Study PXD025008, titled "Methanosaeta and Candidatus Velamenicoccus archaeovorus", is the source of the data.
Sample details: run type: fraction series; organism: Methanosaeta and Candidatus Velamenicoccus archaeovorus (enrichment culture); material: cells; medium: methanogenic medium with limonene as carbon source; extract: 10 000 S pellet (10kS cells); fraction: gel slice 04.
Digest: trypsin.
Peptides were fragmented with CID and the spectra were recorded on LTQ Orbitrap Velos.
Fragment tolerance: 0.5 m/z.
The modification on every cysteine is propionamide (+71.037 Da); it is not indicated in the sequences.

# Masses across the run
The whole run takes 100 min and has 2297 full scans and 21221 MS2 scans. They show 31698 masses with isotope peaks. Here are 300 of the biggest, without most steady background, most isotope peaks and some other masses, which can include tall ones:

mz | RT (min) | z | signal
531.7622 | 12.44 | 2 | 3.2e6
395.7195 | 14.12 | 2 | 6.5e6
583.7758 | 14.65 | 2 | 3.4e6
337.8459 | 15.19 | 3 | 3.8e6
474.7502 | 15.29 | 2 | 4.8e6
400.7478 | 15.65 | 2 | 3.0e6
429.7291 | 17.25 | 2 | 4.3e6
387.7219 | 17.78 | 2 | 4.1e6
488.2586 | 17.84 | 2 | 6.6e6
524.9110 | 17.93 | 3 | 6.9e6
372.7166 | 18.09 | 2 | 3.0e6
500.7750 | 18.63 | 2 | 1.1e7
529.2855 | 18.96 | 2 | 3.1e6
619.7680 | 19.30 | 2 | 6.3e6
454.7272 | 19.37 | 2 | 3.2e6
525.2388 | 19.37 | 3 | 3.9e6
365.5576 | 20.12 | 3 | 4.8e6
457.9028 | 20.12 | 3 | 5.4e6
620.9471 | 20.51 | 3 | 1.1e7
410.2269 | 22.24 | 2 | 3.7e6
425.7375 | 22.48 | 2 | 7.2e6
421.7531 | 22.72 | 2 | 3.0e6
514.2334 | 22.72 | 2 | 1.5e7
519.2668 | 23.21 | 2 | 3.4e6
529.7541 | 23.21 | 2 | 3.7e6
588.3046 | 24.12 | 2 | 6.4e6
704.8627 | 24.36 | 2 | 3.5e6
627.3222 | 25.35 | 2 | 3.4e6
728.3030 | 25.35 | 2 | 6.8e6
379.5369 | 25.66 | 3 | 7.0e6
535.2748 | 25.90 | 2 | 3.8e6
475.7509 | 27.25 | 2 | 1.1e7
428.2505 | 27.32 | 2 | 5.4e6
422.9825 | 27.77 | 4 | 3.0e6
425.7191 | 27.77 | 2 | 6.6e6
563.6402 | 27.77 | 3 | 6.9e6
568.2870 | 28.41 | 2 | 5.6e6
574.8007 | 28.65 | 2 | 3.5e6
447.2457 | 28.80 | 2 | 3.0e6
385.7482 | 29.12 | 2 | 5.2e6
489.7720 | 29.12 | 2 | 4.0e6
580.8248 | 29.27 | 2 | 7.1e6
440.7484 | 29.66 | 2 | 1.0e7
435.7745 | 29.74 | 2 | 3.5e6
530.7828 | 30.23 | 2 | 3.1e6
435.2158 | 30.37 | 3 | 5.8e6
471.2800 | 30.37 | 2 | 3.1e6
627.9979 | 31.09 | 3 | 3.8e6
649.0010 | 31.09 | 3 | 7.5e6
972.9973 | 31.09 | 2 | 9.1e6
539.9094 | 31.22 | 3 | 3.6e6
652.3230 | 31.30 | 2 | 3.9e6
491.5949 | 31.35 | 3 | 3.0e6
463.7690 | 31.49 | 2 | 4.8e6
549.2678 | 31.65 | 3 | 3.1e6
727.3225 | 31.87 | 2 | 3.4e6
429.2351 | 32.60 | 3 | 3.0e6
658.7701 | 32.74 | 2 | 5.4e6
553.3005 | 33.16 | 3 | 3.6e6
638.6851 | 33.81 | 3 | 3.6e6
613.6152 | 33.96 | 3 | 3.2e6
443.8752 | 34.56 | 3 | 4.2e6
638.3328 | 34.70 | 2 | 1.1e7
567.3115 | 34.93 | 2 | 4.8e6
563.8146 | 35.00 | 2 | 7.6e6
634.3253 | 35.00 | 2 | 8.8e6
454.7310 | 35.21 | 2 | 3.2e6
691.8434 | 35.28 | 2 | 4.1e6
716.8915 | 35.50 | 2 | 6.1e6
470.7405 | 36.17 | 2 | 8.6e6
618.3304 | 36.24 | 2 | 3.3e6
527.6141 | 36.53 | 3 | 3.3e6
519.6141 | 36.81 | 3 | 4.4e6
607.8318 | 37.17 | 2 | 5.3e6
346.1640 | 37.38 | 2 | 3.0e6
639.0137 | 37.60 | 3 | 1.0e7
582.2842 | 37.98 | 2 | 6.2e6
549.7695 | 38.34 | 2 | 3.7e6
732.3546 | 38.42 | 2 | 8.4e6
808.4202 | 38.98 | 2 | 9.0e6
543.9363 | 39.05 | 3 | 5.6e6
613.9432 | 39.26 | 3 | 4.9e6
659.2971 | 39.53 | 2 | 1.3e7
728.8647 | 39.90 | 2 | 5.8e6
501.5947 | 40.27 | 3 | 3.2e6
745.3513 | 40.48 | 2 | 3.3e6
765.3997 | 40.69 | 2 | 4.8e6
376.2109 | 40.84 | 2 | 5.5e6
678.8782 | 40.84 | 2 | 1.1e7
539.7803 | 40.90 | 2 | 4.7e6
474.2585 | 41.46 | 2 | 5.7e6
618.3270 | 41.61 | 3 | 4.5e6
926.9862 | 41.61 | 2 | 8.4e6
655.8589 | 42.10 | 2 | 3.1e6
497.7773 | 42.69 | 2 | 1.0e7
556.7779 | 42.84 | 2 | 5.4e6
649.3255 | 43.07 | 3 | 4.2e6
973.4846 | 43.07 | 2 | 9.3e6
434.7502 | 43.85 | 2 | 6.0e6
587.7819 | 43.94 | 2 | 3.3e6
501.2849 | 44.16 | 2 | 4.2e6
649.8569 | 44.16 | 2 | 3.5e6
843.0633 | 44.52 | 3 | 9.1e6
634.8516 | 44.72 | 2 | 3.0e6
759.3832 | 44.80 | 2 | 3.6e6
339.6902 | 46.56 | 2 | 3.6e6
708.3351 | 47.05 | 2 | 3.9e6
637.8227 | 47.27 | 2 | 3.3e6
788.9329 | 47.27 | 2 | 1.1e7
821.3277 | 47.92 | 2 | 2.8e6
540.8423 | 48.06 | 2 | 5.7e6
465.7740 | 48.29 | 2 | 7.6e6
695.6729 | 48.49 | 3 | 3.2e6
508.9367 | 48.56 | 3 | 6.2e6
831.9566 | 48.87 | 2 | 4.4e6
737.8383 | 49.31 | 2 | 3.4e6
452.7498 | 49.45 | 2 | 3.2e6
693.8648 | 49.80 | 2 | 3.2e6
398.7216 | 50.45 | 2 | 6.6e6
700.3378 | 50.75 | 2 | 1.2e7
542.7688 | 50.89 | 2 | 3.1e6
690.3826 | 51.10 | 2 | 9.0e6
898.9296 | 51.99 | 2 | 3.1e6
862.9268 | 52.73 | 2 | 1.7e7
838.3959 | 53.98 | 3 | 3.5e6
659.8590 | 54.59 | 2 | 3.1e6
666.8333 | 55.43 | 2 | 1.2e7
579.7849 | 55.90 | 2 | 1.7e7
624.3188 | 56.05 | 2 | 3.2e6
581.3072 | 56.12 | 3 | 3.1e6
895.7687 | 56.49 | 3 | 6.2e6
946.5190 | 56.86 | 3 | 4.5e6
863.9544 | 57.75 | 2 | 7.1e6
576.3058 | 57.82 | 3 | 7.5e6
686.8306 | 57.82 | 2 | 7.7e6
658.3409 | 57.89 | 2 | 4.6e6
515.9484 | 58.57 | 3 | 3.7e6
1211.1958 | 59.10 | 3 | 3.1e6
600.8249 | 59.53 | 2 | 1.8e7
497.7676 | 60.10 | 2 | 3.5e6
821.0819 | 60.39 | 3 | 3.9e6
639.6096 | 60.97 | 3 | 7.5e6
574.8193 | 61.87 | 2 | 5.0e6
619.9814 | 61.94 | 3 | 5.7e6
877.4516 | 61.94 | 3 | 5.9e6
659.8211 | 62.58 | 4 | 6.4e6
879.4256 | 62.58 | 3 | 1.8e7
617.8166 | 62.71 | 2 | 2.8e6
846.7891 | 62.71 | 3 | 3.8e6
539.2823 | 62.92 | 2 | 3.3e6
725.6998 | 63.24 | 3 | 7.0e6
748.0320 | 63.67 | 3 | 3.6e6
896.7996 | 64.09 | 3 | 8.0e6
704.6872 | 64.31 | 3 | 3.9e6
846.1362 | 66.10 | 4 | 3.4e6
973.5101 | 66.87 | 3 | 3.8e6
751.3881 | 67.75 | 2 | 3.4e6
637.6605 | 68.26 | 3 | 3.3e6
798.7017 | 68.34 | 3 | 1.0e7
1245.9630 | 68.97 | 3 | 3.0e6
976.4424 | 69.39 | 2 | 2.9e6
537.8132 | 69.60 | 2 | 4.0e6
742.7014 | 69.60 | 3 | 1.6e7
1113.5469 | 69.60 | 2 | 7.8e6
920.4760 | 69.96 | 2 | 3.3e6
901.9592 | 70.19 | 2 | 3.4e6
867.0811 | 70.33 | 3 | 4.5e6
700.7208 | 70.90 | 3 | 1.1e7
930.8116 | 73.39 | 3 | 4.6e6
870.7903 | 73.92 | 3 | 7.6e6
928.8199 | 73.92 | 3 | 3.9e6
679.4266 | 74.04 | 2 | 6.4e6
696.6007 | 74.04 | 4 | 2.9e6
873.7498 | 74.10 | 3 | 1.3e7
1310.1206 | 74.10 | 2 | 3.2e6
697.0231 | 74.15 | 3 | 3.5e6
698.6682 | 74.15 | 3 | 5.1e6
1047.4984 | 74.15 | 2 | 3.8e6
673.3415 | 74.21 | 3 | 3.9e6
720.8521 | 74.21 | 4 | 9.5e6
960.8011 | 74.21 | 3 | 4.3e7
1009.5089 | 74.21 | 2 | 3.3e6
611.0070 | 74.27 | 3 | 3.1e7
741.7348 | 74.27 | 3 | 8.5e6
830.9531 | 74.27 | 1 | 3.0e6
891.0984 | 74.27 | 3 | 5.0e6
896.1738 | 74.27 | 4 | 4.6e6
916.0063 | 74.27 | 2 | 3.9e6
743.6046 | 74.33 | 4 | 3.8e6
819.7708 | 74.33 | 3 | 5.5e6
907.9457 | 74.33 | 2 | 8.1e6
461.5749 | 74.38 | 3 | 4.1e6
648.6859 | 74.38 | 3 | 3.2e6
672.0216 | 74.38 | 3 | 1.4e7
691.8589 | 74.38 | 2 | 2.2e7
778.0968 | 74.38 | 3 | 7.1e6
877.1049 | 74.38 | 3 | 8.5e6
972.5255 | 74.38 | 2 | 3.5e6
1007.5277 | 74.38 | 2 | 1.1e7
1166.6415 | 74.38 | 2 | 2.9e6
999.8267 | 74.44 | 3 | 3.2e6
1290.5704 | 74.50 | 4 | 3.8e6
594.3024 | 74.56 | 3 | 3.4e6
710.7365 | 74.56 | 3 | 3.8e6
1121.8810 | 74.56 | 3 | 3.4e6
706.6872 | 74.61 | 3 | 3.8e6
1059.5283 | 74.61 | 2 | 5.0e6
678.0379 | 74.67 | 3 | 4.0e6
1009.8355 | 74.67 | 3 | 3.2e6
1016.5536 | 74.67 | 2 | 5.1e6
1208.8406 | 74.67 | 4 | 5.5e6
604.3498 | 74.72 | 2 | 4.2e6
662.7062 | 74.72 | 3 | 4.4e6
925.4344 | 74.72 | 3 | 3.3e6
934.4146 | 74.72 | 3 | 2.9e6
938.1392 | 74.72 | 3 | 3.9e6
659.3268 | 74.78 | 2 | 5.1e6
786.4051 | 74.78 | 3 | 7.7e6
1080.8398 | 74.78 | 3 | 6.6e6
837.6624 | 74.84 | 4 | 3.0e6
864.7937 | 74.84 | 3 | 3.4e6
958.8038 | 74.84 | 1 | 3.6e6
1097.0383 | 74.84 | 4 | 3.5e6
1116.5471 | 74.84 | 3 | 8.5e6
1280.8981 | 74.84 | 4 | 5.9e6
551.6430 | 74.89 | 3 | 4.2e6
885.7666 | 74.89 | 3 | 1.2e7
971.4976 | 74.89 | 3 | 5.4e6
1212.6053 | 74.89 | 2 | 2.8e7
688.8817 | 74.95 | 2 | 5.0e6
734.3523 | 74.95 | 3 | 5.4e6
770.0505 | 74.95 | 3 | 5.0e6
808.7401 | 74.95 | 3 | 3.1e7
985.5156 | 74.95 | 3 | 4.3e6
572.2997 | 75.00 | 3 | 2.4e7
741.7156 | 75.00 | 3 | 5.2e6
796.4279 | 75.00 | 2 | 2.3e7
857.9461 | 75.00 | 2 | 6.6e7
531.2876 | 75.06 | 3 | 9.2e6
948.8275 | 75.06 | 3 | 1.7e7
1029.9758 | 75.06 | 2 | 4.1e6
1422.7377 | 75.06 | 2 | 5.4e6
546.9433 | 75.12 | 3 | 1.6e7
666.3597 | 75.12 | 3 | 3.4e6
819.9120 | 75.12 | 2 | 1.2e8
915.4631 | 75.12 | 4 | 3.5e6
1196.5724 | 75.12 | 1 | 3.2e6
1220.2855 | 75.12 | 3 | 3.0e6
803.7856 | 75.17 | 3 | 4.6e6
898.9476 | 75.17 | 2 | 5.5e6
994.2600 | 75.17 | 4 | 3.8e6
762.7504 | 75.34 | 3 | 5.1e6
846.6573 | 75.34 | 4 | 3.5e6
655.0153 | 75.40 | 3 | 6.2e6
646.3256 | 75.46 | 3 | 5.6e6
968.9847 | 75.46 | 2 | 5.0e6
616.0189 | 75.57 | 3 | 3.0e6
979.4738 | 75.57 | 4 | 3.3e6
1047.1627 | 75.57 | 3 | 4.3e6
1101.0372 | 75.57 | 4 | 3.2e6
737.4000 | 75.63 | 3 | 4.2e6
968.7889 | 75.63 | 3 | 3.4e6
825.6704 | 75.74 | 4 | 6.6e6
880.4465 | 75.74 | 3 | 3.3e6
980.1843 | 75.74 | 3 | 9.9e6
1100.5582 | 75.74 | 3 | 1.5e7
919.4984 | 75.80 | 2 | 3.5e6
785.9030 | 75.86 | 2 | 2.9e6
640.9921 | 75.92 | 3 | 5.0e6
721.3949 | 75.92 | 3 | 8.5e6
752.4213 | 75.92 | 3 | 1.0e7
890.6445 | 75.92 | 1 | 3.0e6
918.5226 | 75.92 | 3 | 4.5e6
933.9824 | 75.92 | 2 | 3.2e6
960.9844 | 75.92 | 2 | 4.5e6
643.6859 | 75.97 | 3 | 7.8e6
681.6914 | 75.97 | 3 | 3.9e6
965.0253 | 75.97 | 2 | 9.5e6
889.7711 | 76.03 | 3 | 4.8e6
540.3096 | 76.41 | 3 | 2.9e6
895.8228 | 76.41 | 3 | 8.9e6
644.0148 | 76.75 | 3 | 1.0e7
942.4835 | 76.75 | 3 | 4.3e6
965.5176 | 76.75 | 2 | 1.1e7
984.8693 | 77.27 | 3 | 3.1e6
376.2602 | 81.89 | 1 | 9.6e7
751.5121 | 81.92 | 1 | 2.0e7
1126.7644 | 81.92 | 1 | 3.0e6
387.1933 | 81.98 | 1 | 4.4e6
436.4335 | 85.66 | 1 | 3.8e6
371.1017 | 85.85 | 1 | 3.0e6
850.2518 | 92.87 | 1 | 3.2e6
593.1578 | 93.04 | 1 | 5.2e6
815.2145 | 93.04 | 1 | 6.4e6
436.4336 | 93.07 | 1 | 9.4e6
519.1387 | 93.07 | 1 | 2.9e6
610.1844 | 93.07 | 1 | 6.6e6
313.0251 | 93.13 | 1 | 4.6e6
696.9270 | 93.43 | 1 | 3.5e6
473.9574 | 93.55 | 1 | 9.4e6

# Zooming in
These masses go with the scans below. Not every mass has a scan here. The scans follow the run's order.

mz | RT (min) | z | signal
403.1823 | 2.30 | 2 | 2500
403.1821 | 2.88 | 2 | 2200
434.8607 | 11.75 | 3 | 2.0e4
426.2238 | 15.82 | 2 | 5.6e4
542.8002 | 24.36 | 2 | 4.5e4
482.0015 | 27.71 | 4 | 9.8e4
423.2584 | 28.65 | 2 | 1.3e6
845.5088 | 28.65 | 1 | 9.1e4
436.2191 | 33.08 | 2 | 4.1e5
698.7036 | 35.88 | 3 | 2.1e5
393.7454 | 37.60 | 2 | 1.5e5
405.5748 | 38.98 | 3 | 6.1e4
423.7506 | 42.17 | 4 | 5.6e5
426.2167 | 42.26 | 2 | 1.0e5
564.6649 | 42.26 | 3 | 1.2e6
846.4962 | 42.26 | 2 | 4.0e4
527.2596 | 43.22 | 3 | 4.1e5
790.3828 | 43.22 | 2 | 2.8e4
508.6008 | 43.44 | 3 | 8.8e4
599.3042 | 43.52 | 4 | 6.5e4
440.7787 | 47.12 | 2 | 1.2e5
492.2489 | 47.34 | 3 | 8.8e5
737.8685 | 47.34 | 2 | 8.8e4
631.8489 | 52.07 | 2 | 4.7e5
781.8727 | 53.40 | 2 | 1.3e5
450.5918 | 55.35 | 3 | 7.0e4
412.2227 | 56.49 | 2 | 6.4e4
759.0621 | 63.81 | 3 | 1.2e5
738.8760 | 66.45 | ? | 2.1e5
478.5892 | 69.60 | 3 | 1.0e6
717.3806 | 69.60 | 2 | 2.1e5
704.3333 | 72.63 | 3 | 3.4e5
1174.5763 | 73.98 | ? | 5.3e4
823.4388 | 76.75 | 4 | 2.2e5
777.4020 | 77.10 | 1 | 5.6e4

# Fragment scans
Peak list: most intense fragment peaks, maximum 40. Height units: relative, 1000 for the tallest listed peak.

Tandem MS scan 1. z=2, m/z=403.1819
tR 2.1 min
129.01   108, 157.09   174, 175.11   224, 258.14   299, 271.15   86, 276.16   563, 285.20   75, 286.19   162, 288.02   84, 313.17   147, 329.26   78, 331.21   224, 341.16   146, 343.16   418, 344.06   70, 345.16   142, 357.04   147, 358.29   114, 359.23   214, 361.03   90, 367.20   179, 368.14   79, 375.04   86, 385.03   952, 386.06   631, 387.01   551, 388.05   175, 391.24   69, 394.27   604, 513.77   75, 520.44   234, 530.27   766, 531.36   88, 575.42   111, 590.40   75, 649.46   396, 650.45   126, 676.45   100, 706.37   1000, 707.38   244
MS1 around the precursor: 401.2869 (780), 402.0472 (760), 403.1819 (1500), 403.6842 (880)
What each peak is: 129.01: a2+ or y1-H2O+, 157.09: b2+, 258.14: a3+ or y2-H2O+, 276.16: y2+, 286.19: b3+, 391.24: y3+, 394.27: parent-H2O++, 520.44: y4+, 530.27: b5+, 531.36: b5+ isotope, 649.46: y5+, 650.45: y5+ isotope, 706.37: y6+, 707.38: y6+ isotope
Peptide call: VGEEDEK
Estimated confidence: 99%

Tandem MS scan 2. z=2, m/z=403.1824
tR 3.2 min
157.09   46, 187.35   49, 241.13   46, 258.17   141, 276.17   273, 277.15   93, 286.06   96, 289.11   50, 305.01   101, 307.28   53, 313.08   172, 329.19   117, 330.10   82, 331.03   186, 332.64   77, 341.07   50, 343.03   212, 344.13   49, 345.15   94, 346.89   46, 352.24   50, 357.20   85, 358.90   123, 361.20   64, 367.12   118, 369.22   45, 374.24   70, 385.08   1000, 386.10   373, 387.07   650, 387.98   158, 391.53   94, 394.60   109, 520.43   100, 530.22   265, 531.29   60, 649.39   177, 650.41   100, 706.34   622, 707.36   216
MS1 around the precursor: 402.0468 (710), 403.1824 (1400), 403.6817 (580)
The same precursor as scan 1. The peaks in common include scan 1's b2+, b3+, b5+, y2+, y4+, y5+ and y6+.
What each peak is: 157.09: b2+, 258.17: a3+ or y2-H2O+, 276.17: y2+, 286.06: b3+, 374.24: y3-NH3+, 520.43: y4+, 530.22: b5+, 531.29: b5+ isotope, 649.39: y5+, 706.34: y6+, 707.36: y6+ isotope
Peptide call: VGEEDEK
Estimated confidence: 99%

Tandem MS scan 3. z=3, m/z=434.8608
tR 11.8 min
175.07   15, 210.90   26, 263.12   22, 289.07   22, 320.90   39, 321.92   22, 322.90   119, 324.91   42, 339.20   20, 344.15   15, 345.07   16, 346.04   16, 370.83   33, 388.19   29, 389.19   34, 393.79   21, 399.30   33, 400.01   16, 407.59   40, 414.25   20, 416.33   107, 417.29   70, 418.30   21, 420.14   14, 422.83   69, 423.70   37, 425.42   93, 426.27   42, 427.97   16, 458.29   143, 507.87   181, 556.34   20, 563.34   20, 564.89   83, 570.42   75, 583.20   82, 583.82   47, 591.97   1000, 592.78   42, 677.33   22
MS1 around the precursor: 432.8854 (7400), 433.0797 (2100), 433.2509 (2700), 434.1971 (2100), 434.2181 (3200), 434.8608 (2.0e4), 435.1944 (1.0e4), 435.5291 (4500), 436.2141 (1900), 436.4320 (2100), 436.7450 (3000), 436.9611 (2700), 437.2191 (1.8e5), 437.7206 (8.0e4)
What each peak is: 289.07: b2+, 388.19: b3+, 389.19: y3+, 507.87: y8++, 563.34: y4+, 564.89: y9++ or b9++, 677.33: y5+
Peptide call: CNVTHNCVDR
Estimated confidence: 99%

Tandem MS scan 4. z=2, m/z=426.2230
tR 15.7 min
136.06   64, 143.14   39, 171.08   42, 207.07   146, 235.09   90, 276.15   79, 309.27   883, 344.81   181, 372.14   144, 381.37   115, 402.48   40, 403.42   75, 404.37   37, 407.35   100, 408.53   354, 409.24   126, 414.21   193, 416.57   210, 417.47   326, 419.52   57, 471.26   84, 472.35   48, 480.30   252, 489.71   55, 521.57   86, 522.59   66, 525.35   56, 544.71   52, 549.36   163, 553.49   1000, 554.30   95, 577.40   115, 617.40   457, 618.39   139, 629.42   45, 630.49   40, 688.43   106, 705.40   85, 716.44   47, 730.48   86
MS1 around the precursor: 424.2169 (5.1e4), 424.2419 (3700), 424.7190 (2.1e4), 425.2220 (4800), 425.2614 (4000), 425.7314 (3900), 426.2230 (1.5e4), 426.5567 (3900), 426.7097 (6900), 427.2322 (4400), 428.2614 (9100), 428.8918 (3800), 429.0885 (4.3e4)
What each peak is: 207.07: a2+, 235.09: b2+, 309.27: y5++, 344.81: y6++, 372.14: b3+, 381.37: y3+, 417.47: parent-H2O++, 471.26: b4+, 480.30: y4+, 617.40: y5+, 618.39: b5+, 688.43: y6+, 705.40: b6+
Peptide call: YAHVFSK
Estimated confidence: 99%

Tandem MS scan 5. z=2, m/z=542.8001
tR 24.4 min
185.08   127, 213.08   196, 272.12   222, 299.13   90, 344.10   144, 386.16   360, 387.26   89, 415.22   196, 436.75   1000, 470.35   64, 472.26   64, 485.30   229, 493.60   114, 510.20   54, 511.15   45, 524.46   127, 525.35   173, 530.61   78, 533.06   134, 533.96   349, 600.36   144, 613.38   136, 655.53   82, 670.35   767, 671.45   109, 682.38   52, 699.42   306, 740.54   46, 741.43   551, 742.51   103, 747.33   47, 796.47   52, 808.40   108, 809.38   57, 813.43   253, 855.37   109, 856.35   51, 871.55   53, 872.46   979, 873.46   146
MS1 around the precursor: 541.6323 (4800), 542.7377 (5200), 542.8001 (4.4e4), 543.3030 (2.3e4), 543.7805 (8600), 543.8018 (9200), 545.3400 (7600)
What each peak is: 185.08: a2+, 213.08: b2+, 272.12: y2+, 344.10: b3+, 386.16: y3+, 415.22: b4+, 436.75: y8++, 472.26: b5+, 485.30: y4+, 493.60: y9++, 533.96: parent-H2O++, 600.36: b6+, 613.38: y5+, 670.35: y6+, 671.45: y6+ isotope, 682.38: b7-NH3+, 699.42: b7+, 741.43: y7+, 742.51: y7+ isotope, 796.47: b8-NH3+, 813.43: b8+, 855.37: y8-NH3+, 856.35: y8-NH3+ isotope, 872.46: y8+, 873.46: y8+ isotope
Peptide call: VIMAGQVNPR
Estimated confidence: 99%

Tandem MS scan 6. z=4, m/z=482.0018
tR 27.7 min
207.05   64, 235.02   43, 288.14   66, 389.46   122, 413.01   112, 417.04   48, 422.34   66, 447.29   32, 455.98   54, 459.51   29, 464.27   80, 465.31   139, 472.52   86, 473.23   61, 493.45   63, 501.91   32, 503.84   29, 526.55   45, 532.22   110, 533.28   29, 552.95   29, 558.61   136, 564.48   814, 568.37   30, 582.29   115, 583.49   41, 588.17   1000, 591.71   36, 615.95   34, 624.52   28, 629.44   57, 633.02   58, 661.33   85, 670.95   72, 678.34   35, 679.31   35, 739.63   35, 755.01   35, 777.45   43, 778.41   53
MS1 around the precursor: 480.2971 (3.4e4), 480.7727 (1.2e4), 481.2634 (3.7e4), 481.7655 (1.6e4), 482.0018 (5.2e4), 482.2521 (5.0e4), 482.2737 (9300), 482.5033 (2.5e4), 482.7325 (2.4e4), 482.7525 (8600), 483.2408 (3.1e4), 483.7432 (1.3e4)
What each peak is: 207.05: a2+, 235.02: b2+, 288.14: y2+, 389.46: b10+++, 465.31: b12+++, 532.22: y4+, 533.28: y4+ isotope, 558.61: y14-H2O+++ or y14-NH3+++, 564.48: y14+++, 582.29: y15-H2O+++ or y15-NH3+++, 588.17: y15+++, 661.33: y5+, 670.95: y11++, 755.01: b13++
Peptide call: YANVHNQKPLVEDELR
Estimated confidence: 99%

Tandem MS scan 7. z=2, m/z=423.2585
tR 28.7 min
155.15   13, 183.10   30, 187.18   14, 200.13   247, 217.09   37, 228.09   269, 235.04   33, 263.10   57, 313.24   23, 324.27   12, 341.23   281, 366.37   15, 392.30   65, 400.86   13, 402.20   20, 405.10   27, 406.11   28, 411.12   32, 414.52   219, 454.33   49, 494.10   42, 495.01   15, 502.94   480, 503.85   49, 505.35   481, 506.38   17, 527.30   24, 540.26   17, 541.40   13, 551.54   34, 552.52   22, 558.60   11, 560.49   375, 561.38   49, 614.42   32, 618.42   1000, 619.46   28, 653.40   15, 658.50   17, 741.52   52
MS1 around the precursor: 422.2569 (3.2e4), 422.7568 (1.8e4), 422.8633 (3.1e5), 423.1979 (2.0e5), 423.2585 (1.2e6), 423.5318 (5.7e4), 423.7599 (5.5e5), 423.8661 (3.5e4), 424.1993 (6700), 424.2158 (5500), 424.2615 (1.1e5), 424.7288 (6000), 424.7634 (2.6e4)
What each peak is: 200.13: a2+, 228.09: b2+, 313.24: a3+, 324.27: b3-NH3+, 341.23: b3+, 392.30: y4+, 414.52: parent-H2O++, 454.33: b4+, 505.35: y5+, 506.38: y5+ isotope, 614.42: a6+, 618.42: y6+, 619.46: y6+ isotope
Peptide call: NLILSTGK
Estimated confidence: 99%

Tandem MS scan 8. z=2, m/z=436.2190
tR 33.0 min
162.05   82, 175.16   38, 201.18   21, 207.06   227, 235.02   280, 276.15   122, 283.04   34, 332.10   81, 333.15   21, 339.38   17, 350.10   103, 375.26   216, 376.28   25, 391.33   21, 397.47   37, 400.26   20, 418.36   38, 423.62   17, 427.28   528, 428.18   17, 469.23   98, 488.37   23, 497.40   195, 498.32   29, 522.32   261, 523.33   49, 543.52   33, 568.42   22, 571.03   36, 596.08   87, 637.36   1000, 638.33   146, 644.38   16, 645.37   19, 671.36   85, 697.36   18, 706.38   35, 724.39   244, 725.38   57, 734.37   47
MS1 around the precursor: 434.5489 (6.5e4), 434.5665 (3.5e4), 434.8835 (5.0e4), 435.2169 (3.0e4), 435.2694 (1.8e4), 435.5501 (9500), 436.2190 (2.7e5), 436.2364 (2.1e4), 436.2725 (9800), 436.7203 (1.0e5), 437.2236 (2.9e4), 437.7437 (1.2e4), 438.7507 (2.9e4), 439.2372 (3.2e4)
What each peak is: 175.16: y1+, 207.06: a2+, 235.02: b2+, 276.15: y2+, 332.10: b3-H2O+, 350.10: b3+, 375.26: y3+, 376.28: y3+ isotope, 427.28: parent-H2O++, 469.23: a4+, 522.32: y4+, 523.33: y4+ isotope, 637.36: y5+, 638.33: y5+ isotope, 697.36: b6+, 706.38: y6-H2O+, 724.39: y6+, 725.38: y6+ isotope
Peptide call: FSDFVTR
Estimated confidence: 99%

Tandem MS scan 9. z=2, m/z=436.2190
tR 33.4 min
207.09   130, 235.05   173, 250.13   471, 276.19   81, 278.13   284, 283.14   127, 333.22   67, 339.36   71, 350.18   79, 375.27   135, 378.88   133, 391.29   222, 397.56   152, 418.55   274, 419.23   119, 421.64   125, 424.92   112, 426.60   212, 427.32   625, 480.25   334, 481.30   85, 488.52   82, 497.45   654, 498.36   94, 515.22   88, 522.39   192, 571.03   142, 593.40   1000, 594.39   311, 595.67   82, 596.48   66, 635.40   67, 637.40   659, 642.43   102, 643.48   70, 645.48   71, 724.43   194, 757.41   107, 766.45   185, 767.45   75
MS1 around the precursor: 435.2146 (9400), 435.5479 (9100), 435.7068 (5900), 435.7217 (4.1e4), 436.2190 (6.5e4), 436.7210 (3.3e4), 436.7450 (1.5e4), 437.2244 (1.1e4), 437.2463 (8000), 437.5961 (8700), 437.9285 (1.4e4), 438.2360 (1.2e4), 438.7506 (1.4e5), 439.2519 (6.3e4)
Same precursor as scan 8 and at about the same time. Shared peaks include that scan's b2+, b3+, y2+, y3+, y4+, y5+ and y6+.
What each peak is: 207.09: a2+, 235.05: b2+, 276.19: y2+, 333.22: b3-NH3+, 350.18: b3+, 375.27: y3+, 427.32: parent-H2O++, 497.45: b4+, 498.36: b4+ isotope, 522.39: y4+, 637.40: y5+, 724.43: y6+
Peptide call: FSDFVTR
Estimated confidence: 99%

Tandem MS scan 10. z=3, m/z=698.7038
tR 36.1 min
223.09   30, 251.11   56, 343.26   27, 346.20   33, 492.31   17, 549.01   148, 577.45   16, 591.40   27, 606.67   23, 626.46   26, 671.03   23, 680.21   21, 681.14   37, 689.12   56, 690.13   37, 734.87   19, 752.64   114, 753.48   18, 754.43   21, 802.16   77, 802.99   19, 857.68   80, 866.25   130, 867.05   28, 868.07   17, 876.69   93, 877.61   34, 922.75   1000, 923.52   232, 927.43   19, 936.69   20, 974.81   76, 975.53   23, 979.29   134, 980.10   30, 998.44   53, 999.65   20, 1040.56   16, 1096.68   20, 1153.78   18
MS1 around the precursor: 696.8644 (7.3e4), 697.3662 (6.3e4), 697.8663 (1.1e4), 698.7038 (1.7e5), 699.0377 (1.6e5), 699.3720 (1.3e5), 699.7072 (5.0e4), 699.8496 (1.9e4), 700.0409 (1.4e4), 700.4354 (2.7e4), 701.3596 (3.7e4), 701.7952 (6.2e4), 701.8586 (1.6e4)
What each peak is: 223.09: a2+, 251.11: b2+, 343.26: y3+, 346.20: b3-H2O+, 492.31: b4+, 549.01: y11++, 591.40: b5+, 606.67: y12++, 626.46: y6+, 671.03: y13++, 752.64: y14++, 754.43: b6+, 802.16: y15++, 866.25: y16++, 876.69: b16++, 922.75: y17++, 974.81: b18++, 979.29: y18++, 998.44: b8+, 1096.68: y11+
Peptide call: HIIQVYEDTGGVRPGEPVK
Estimated confidence: 99%

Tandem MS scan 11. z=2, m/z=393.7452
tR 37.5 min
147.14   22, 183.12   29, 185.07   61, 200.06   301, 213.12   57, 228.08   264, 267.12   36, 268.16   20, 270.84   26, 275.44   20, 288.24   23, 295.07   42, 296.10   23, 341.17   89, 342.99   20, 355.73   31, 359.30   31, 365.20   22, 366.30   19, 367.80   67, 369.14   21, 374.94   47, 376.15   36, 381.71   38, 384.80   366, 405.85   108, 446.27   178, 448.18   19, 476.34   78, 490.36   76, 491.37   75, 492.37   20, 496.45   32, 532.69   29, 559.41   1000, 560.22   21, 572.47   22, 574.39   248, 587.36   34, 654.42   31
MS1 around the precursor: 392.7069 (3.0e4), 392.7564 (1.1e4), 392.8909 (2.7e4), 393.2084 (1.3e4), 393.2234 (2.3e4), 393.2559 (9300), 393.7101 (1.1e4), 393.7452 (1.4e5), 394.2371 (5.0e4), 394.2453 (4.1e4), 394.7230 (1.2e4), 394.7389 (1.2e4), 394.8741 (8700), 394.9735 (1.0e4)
What each peak is: 200.06: a2+, 228.08: b2+, 288.24: y2+, 341.17: b3+, 359.30: y3+, 384.80: parent-H2O++, 446.27: y4+, 559.41: y5+, 560.22: y5+ isotope, 654.42: y6-H2O+
Peptide call: NILSAIR
Estimated confidence: 95%

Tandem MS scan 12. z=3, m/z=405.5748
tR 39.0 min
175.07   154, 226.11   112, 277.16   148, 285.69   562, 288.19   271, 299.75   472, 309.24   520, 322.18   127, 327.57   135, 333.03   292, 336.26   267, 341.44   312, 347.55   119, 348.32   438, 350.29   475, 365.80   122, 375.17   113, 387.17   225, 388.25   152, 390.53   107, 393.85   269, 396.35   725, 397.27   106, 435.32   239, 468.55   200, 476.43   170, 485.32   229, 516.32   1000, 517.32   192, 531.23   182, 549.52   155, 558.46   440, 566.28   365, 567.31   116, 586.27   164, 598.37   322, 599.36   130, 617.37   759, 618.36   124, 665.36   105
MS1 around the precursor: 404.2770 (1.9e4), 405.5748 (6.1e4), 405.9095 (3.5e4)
What each peak is: 175.07: y1+, 288.19: y2+, 299.75: b5++, 309.24: y5++, 350.29: b6++, 365.80: y6++, 485.32: b4+, 516.32: y4+, 517.32: y4+ isotope, 558.46: y9++, 598.37: b5+, 599.36: b5+ isotope, 617.37: y5+, 618.36: y5+ isotope
Peptide call: VKEQITDILR
Estimated confidence: 99%

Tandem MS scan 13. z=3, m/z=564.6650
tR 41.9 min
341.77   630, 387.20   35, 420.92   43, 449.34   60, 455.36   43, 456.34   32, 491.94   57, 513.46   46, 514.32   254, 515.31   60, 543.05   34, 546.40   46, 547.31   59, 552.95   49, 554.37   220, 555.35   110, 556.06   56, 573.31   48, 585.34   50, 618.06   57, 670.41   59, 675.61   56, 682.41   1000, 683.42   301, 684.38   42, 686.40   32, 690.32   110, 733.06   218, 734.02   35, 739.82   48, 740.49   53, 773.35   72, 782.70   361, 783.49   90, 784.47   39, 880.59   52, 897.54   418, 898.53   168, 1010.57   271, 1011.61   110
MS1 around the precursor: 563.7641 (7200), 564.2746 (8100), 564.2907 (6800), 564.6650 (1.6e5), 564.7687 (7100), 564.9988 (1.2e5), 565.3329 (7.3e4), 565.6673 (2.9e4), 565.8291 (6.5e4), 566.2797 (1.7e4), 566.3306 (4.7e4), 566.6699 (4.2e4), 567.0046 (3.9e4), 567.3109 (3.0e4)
What each peak is: 341.77: y10+++ or y6++, 420.92: b8++, 449.34: b9++, 455.36: y9++, 514.32: y4+, 515.31: y4+ isotope, 554.37: b11++, 585.34: y5+, 618.06: y12++, 670.41: b6+, 675.61: y13++, 682.41: y6+, 683.42: y6+ isotope, 686.40: b14-H2O++, 733.06: y14++, 782.70: y15++, 897.54: b9+, 898.53: b9+ isotope, 1010.57: b10+, 1011.61: b10+ isotope
Peptide call: KVDDVLLGGIPAPNRK
Estimated confidence: 99%

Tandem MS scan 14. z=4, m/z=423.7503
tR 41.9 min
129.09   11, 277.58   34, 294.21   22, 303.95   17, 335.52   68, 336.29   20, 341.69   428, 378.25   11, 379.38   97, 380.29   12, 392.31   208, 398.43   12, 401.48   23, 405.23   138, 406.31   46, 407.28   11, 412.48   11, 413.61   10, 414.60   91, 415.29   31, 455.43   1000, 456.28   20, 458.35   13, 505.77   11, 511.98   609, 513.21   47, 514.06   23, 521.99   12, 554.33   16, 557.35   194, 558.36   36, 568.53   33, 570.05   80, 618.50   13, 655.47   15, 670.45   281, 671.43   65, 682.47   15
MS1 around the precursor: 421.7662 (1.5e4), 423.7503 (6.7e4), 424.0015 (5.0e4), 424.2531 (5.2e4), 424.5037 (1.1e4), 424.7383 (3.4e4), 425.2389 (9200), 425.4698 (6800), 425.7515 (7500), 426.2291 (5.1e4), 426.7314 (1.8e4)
What each peak is: 341.69: y10+++ or y6++, 379.38: y11+++, 392.31: b7++, 455.43: y9++, 511.98: y10++, 557.35: b5+, 558.36: b5+ isotope, 670.45: b6+, 671.43: b6+ isotope
Peptide call: KVDDVLLGGIPAPNRK
Estimated confidence: 99%

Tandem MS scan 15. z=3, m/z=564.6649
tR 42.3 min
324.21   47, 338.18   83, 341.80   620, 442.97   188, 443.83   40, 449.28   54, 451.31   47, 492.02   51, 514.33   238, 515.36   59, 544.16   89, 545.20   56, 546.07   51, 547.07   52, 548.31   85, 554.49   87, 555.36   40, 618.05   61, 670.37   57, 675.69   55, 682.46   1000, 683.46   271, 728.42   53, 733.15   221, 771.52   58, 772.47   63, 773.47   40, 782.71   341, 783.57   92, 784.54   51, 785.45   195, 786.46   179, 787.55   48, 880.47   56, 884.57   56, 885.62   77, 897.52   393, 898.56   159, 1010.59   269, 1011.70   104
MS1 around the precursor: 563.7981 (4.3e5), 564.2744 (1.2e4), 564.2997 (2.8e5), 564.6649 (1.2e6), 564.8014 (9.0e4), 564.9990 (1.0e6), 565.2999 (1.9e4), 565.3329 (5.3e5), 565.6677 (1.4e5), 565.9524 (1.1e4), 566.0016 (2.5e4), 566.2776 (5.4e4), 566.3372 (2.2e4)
Same precursor as scan 13 and at about the same time. The peaks in common include scan 13's b10+, b11++, y4+, y6+, y12++, y13++, y14++ and y15++.
What each peak is: 341.80: y10+++ or y6++, 449.28: b9++, 514.33: y4+, 515.36: y4+ isotope, 554.49: b11++, 618.05: y12++, 670.37: b6+, 675.69: y13++, 682.46: y6+, 683.46: y6+ isotope, 733.15: y14++, 782.71: y15++, 880.47: b9-NH3+, 897.52: b9+, 898.56: b9+ isotope, 1010.59: b10+, 1011.70: b10+ isotope
Peptide call: KVDDVLLGGIPAPNRK
Estimated confidence: 99%

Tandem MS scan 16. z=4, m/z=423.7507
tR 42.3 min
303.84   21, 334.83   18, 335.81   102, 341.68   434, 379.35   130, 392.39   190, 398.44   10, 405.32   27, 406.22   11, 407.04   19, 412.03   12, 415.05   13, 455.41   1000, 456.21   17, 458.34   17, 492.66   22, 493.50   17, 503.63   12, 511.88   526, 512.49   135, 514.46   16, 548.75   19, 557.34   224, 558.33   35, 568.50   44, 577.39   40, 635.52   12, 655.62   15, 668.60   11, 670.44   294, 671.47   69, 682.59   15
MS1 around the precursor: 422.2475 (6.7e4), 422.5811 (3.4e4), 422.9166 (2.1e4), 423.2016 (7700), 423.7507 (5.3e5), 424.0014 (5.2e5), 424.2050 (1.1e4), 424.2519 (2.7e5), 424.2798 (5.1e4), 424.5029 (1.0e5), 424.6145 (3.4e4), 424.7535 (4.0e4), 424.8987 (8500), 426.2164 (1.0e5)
The same precursor as scan 14 and at about the same time. Recurring here: scan 14's b5+, b6+, b7++, y9++, y10++ and y11+++.
What each peak is: 335.81: b6++, 341.68: y10+++ or y6++, 379.35: y11+++, 392.39: b7++, 455.41: y9++, 511.88: y10++, 557.34: b5+, 558.33: b5+ isotope, 670.44: b6+, 671.47: b6+ isotope
Peptide call: KVDDVLLGGIPAPNRK
Estimated confidence: 90%

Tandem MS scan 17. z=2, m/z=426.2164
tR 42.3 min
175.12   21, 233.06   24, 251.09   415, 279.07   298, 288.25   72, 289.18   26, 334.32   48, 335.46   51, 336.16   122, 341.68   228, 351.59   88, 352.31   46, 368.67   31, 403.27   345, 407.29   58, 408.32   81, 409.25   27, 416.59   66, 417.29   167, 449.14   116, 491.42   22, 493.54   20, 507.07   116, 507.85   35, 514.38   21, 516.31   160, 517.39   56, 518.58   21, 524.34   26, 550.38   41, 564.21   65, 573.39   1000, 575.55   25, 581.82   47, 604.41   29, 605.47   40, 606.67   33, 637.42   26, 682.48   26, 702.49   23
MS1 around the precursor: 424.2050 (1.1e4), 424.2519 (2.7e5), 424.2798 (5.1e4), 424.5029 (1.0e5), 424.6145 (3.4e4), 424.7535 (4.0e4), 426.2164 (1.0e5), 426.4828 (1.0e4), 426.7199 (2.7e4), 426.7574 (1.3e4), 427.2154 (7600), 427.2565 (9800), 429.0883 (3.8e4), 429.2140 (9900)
What each peak is: 175.12: y1+, 251.09: a2+, 279.07: b2+, 288.25: y2+, 336.16: b3+, 368.67: y6++, 403.27: y3+, 417.29: parent-H2O++, 449.14: b4+, 516.31: y4+, 517.39: y4+ isotope, 564.21: b5+, 573.39: y5+
Peptide call: DYGIDLR
Estimated confidence: 99%

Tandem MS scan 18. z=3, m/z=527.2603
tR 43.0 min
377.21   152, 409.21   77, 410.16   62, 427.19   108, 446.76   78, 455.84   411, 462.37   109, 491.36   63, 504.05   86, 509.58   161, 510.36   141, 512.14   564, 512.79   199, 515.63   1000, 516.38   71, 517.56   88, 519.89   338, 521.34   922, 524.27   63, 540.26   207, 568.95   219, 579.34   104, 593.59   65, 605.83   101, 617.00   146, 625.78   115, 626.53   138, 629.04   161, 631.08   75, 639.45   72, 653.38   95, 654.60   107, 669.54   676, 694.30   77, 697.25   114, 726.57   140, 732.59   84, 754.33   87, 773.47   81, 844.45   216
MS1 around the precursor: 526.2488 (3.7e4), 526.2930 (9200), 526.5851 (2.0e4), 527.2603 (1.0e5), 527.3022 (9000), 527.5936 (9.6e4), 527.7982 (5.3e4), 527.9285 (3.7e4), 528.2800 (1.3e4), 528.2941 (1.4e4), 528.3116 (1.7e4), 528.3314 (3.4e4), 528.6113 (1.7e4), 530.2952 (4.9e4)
What each peak is: 377.21: y3+, 427.19: b4-NH3+, 455.84: y7++, 462.37: b8-H2O++, 512.14: y8++, 519.89: b9-H2O++, 521.34: parent-H2O+++, 524.27: y4+, 540.26: b5-NH3+, 568.95: y9++, 625.78: y10++, 629.04: b11-H2O++, 639.45: y5+, 669.54: y11++, 694.30: b12-H2O++, 726.57: y12++, 754.33: y6+
Peptide call: QNSNLLRDDFAMR
Estimated confidence: 99%

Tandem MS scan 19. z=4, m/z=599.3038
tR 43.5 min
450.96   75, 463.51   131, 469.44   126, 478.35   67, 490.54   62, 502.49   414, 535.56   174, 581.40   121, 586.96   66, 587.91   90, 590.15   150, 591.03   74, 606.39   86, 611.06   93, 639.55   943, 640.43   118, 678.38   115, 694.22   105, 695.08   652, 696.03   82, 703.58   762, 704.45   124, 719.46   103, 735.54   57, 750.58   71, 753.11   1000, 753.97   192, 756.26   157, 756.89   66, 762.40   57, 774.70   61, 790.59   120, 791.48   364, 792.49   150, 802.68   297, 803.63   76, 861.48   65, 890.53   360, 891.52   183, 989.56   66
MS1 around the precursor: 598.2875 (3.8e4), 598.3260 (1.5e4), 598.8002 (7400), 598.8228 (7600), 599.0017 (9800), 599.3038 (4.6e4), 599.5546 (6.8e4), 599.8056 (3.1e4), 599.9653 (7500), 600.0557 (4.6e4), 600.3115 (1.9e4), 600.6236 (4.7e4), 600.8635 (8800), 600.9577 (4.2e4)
What each peak is: 469.44: y12+++, 502.49: y13+++, 535.56: y14+++, 587.91: b11++, 611.06: y10++, 639.55: y11++, 678.38: b6+, 703.58: y12++, 735.54: b14-H2O++, 753.11: y13++, 756.26: y20+++, 791.48: b7+, 792.49: b7+ isotope, 802.68: y14++, 890.53: b8+, 891.52: b8+ isotope, 989.56: b9+
Peptide call: KFGETDIVVQGIEAHHEEVEK
Estimated confidence: 90%

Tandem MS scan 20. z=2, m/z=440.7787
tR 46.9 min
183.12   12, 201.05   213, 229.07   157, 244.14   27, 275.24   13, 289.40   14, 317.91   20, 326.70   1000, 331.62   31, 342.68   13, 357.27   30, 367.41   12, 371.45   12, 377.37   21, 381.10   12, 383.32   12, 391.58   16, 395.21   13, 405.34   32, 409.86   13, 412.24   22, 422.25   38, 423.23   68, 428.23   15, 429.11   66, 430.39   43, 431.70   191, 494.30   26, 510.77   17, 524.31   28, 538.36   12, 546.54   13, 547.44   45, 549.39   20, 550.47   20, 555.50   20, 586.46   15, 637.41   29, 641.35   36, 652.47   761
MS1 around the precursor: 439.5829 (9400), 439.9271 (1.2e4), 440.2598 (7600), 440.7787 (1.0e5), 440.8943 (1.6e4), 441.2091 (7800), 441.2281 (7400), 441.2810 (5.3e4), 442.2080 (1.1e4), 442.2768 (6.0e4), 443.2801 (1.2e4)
What each peak is: 201.05: a2+, 229.07: b2+, 244.14: y2+, 326.70: y6++, 357.27: y3+, 431.70: parent-H2O++, 524.31: b5+, 555.50: y5+, 637.41: b6+, 652.47: y6+
Peptide call: DLPVVLPK
Estimated confidence: 98%

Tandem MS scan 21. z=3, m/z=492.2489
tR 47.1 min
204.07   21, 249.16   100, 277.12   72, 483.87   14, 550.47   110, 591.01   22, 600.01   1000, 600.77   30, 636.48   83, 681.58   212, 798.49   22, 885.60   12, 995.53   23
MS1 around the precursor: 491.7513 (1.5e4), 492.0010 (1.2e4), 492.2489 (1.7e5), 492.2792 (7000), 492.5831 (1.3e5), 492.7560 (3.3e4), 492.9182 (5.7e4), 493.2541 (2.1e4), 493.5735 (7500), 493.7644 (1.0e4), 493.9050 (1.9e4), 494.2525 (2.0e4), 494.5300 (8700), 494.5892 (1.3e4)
What each peak is: 204.07: y2+, 249.16: a2+, 277.12: b2+, 550.47: y10++, 591.01: y11-H2O++, 600.01: y11++, 636.48: b11++, 681.58: y12++
Peptide call: IYVDGNLHFPDGK
Estimated confidence: 90%

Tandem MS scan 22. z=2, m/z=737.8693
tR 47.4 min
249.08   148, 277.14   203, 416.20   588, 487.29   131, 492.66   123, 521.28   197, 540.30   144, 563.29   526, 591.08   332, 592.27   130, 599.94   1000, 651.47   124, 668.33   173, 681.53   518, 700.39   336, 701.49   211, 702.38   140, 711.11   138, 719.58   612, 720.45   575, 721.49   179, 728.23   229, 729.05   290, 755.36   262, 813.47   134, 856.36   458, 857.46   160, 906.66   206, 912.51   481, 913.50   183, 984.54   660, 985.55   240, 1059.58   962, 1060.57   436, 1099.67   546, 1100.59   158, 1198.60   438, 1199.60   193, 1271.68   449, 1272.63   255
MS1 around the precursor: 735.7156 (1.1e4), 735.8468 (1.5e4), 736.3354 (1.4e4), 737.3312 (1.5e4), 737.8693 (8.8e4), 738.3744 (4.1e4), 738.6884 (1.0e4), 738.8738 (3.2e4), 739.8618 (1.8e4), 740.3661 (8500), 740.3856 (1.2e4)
The same neutral mass as scan 21, at another charge and at about the same time. Shared peaks include that scan's b2+, y11++ and y12++.
What each peak is: 249.08: a2+, 277.14: b2+, 416.20: y4+, 492.66: y9++, 563.29: y5+, 599.94: y11++, 681.53: y12++, 700.39: y6+, 729.05: parent-H2O++, 813.47: y7+, 912.51: b8+, 913.50: b8+ isotope, 984.54: y9+, 985.55: y9+ isotope, 1059.58: b9+, 1060.57: b9+ isotope, 1099.67: y10+, 1100.59: y10+ isotope, 1198.60: y11+, 1199.60: y11+ isotope, 1271.68: b11+, 1272.63: b11+ isotope
Peptide call: IYVDGNLHFPDGK
Estimated confidence: 99%

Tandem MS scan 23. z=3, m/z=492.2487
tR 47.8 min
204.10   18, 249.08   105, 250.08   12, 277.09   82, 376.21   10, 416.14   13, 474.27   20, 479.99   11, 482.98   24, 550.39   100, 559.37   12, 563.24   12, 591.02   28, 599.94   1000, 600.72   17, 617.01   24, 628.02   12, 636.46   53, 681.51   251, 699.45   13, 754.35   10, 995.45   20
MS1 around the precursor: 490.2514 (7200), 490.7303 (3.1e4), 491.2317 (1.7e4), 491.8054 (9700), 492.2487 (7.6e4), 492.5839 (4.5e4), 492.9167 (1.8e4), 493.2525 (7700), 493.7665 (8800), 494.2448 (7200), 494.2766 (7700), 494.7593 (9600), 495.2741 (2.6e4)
Same neutral mass as scan 22, at another charge and at about the same time. The peaks in common include that scan's b2+, y4+, y5+, y11++ and y12++.
What each peak is: 204.10: y2+, 249.08: a2+, 277.09: b2+, 376.21: b3+, 416.14: y4+, 474.27: b4-NH3+, 550.39: y10++, 563.24: y5+, 591.02: y11-H2O++, 599.94: y11++, 636.46: b11++, 681.51: y12++
Peptide call: IYVDGNLHFPDGK
Estimated confidence: 99%

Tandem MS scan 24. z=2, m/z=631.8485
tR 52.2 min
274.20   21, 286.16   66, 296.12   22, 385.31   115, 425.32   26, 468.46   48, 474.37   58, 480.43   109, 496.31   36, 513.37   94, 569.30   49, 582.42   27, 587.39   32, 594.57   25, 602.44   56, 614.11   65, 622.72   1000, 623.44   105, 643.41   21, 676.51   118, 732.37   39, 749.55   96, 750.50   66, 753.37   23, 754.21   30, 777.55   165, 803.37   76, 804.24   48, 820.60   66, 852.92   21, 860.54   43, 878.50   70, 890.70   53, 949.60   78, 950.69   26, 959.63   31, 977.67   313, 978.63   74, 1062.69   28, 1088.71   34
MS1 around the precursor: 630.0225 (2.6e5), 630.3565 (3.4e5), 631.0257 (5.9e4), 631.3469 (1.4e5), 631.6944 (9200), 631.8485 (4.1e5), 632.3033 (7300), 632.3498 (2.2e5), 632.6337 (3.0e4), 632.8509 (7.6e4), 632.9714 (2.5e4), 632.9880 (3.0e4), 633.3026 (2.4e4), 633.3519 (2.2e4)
What each peak is: 286.16: b2+, 385.31: y3+, 468.46: b4-H2O+, 480.43: y8-H2O++, 496.31: y4-NH3+, 513.37: y4+, 582.42: y9++, 587.39: b5+, 622.72: parent-H2O++, 676.51: y5+, 750.50: b6+, 777.55: y6+, 860.54: b7-H2O+, 878.50: b7+, 890.70: y7+, 959.63: y8-H2O+, 977.67: y8+, 978.63: y8+ isotope, 1088.71: b9+
Peptide call: VWSLTYQPIR
Estimated confidence: 99%

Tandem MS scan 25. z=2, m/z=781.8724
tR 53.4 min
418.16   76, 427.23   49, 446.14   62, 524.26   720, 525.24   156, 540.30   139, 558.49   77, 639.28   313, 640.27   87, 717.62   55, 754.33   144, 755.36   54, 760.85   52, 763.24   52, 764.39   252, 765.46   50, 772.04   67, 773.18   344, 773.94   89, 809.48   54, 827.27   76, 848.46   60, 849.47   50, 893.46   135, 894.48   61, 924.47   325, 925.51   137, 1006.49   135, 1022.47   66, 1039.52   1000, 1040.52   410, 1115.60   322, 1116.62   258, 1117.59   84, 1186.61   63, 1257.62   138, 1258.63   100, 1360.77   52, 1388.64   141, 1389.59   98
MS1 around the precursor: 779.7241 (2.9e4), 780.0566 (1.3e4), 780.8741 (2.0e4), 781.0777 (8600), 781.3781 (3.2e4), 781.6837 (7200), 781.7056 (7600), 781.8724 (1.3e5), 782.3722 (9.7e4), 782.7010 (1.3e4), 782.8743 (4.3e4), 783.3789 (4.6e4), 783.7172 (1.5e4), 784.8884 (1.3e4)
Relative to scan 18, the neutral mass is about 17.03 Da lighter. Recurring here: that scan's y4+, y5+ and y6+.
What each peak is: 427.23: b4+, 524.26: y4+, 525.24: y4+ isotope, 540.30: b5+, 639.28: y5+, 640.27: y5+ isotope, 754.33: y6+, 755.36: y6+ isotope, 773.18: parent-H2O++, 809.48: b7+, 893.46: y7-NH3+, 894.48: y7-NH3+ isotope, 924.47: b8+, 925.51: b8+ isotope, 1006.49: y8-NH3+, 1022.47: b9-NH3+, 1039.52: b9+, 1040.52: b9+ isotope, 1186.61: b10+, 1257.62: b11+, 1258.63: b11+ isotope, 1388.64: b12+, 1389.59: b12+ isotope
Peptide call: [Gln->pyro-Glu]-QNSNLLRDDFAMR
Estimated confidence: 99%

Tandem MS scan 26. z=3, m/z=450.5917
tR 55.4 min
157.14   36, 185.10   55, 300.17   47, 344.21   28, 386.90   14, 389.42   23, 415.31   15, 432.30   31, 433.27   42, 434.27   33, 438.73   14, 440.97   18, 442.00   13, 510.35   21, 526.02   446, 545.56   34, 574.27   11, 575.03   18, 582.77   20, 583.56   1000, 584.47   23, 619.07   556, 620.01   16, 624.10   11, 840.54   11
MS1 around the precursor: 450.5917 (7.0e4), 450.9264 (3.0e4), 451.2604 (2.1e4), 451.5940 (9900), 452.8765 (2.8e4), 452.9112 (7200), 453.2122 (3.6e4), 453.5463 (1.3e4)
What each peak is: 157.14: a2+, 185.10: b2+, 300.17: b3+, 389.42: y10+++, 526.02: y9++, 583.56: y10++, 619.07: y11++
Peptide call: IADPLAQMHLLK
Estimated confidence: 99%

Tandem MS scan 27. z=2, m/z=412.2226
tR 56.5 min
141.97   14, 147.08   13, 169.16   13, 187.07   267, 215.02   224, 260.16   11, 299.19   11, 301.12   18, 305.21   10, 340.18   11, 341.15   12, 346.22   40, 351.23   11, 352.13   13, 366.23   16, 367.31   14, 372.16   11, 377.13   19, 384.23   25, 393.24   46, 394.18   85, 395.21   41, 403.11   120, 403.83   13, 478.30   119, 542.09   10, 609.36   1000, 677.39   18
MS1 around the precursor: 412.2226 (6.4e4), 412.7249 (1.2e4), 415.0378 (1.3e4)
What each peak is: 187.07: a2+, 215.02: b2+, 346.22: b3+, 403.11: parent-H2O++, 478.30: y4+, 609.36: y5+
Peptide call: DVMAFLK
Estimated confidence: 95%

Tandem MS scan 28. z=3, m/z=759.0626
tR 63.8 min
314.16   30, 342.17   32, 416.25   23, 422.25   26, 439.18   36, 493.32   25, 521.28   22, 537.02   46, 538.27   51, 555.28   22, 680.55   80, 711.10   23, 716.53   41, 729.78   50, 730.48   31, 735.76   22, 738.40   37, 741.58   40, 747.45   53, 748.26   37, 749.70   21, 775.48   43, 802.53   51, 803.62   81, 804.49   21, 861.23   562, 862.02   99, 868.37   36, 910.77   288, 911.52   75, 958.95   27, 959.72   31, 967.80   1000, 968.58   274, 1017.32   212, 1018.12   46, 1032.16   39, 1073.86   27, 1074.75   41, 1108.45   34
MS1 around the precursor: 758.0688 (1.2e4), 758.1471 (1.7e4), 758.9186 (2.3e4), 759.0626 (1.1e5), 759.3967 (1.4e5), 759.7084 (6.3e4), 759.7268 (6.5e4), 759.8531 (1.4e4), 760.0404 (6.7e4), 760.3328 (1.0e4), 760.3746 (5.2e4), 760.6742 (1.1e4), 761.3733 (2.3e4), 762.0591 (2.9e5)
What each peak is: 342.17: b4+, 416.25: y3+, 439.18: b5-NH3+, 493.32: y8++, 538.27: b6-NH3+, 555.28: b6+, 680.55: y12++, 775.48: y6+, 803.62: y14++, 861.23: y15++, 910.77: y16++, 967.80: y17++, 1017.32: y18++ or b10+
Peptide call: AGNVNVDFVTADSPIPFDIRK
Estimated confidence: 99%

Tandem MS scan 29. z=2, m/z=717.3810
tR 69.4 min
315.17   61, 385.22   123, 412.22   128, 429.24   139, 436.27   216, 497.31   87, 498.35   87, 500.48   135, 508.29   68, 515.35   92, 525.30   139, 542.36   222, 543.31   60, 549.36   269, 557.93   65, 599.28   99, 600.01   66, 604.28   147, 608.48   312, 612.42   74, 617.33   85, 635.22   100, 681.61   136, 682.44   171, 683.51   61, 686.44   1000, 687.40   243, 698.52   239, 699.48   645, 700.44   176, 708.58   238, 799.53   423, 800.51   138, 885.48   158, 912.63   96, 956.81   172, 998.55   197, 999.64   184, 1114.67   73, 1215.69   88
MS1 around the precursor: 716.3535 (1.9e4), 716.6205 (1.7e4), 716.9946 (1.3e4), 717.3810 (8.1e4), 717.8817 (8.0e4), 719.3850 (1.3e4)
What each peak is: 436.27: y3+, 500.48: y8++, 549.36: y4+, 557.93: y9++, 608.48: y10++, 617.33: b6-H2O+, 635.22: b6+, 686.44: y5+, 687.40: y5+ isotope, 708.58: parent-H2O++, 799.53: y6+, 800.51: y6+ isotope, 885.48: b8+, 912.63: y7+, 998.55: b9+, 999.64: y8+, 1114.67: y9+, 1215.69: y10+
Peptide call: AFTDSLIHIFNR
Estimated confidence: 99%

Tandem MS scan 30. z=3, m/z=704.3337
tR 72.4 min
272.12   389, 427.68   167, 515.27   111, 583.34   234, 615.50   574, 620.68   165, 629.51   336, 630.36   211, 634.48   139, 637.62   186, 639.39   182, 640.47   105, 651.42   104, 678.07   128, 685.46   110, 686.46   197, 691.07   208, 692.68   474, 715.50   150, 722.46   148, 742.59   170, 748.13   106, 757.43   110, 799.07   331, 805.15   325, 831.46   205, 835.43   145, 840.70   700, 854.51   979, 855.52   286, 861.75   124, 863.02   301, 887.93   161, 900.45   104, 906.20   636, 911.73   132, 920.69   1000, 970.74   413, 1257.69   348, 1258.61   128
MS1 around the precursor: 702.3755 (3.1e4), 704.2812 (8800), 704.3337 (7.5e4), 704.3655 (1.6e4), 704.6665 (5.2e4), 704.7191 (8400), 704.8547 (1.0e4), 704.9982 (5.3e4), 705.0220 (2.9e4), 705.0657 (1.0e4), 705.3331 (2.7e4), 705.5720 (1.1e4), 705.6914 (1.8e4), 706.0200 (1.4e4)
What each peak is: 272.12: y2+, 427.68: y7++, 515.27: y4+, 620.68: b11-H2O++ or b11-NH3++, 629.51: b11++, 634.48: y10++, 678.07: b12++, 685.46: y17+++, 691.07: y11++, 742.59: b13++, 757.43: y6+, 799.07: b14++, 805.15: y13++, 831.46: y14-H2O++, 840.70: y14++, 854.51: y7+, 855.52: y7+ isotope, 863.02: b15++, 906.20: y15++, 911.73: b16-H2O++, 920.69: b16++, 970.74: y16++, 1257.69: b11+, 1258.61: b11+ isotope
Peptide call: GNEMADLLHEFPELQDPR
Estimated confidence: 99%

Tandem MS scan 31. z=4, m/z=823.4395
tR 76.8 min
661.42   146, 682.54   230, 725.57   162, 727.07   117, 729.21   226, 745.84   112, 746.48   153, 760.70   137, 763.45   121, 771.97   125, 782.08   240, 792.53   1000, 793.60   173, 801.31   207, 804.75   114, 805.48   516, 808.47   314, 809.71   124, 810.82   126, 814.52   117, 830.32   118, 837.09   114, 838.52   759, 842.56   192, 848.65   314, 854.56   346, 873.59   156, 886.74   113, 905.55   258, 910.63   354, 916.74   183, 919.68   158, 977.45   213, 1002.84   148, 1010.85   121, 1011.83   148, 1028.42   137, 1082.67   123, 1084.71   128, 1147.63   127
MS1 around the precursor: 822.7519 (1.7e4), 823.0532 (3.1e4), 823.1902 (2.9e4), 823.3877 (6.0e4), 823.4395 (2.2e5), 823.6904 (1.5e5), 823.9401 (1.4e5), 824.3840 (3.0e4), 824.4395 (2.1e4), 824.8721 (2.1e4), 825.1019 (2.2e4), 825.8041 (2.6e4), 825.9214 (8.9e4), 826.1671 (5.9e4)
What each peak is: none
Peptide call: unidentified

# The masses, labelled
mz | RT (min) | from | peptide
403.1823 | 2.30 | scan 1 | VGEEDEK
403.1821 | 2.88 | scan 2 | VGEEDEK
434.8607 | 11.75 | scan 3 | CNVTHNCVDR
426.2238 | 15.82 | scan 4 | YAHVFSK
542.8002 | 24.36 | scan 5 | VIMAGQVNPR
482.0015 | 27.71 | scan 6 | YANVHNQKPLVEDELR
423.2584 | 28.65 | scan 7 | NLILSTGK
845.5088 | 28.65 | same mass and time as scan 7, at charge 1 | NLILSTGK
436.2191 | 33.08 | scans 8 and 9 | FSDFVTR
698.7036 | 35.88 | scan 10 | HIIQVYEDTGGVRPGEPVK
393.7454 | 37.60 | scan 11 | NILSAIR
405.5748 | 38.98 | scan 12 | VKEQITDILR
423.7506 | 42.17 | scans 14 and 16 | KVDDVLLGGIPAPNRK
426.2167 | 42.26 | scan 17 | DYGIDLR
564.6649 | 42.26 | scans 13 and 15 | KVDDVLLGGIPAPNRK
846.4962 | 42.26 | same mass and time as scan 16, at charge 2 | KVDDVLLGGIPAPNRK
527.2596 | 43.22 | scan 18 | QNSNLLRDDFAMR
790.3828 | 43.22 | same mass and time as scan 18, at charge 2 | QNSNLLRDDFAMR
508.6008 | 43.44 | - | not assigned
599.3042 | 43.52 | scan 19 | KFGETDIVVQGIEAHHEEVEK
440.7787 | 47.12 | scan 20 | DLPVVLPK
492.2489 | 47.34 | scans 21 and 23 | IYVDGNLHFPDGK
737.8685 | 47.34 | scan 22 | IYVDGNLHFPDGK
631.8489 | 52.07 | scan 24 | VWSLTYQPIR
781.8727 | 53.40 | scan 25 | [Gln->pyro-Glu]-QNSNLLRDDFAMR
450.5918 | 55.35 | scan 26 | IADPLAQMHLLK
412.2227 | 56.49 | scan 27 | DVMAFLK
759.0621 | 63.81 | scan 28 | AGNVNVDFVTADSPIPFDIRK
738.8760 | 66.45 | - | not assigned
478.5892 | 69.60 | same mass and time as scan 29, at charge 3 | AFTDSLIHIFNR
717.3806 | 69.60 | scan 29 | AFTDSLIHIFNR
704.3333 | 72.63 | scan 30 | GNEMADLLHEFPELQDPR
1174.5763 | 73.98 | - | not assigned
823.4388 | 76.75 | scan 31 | not assigned
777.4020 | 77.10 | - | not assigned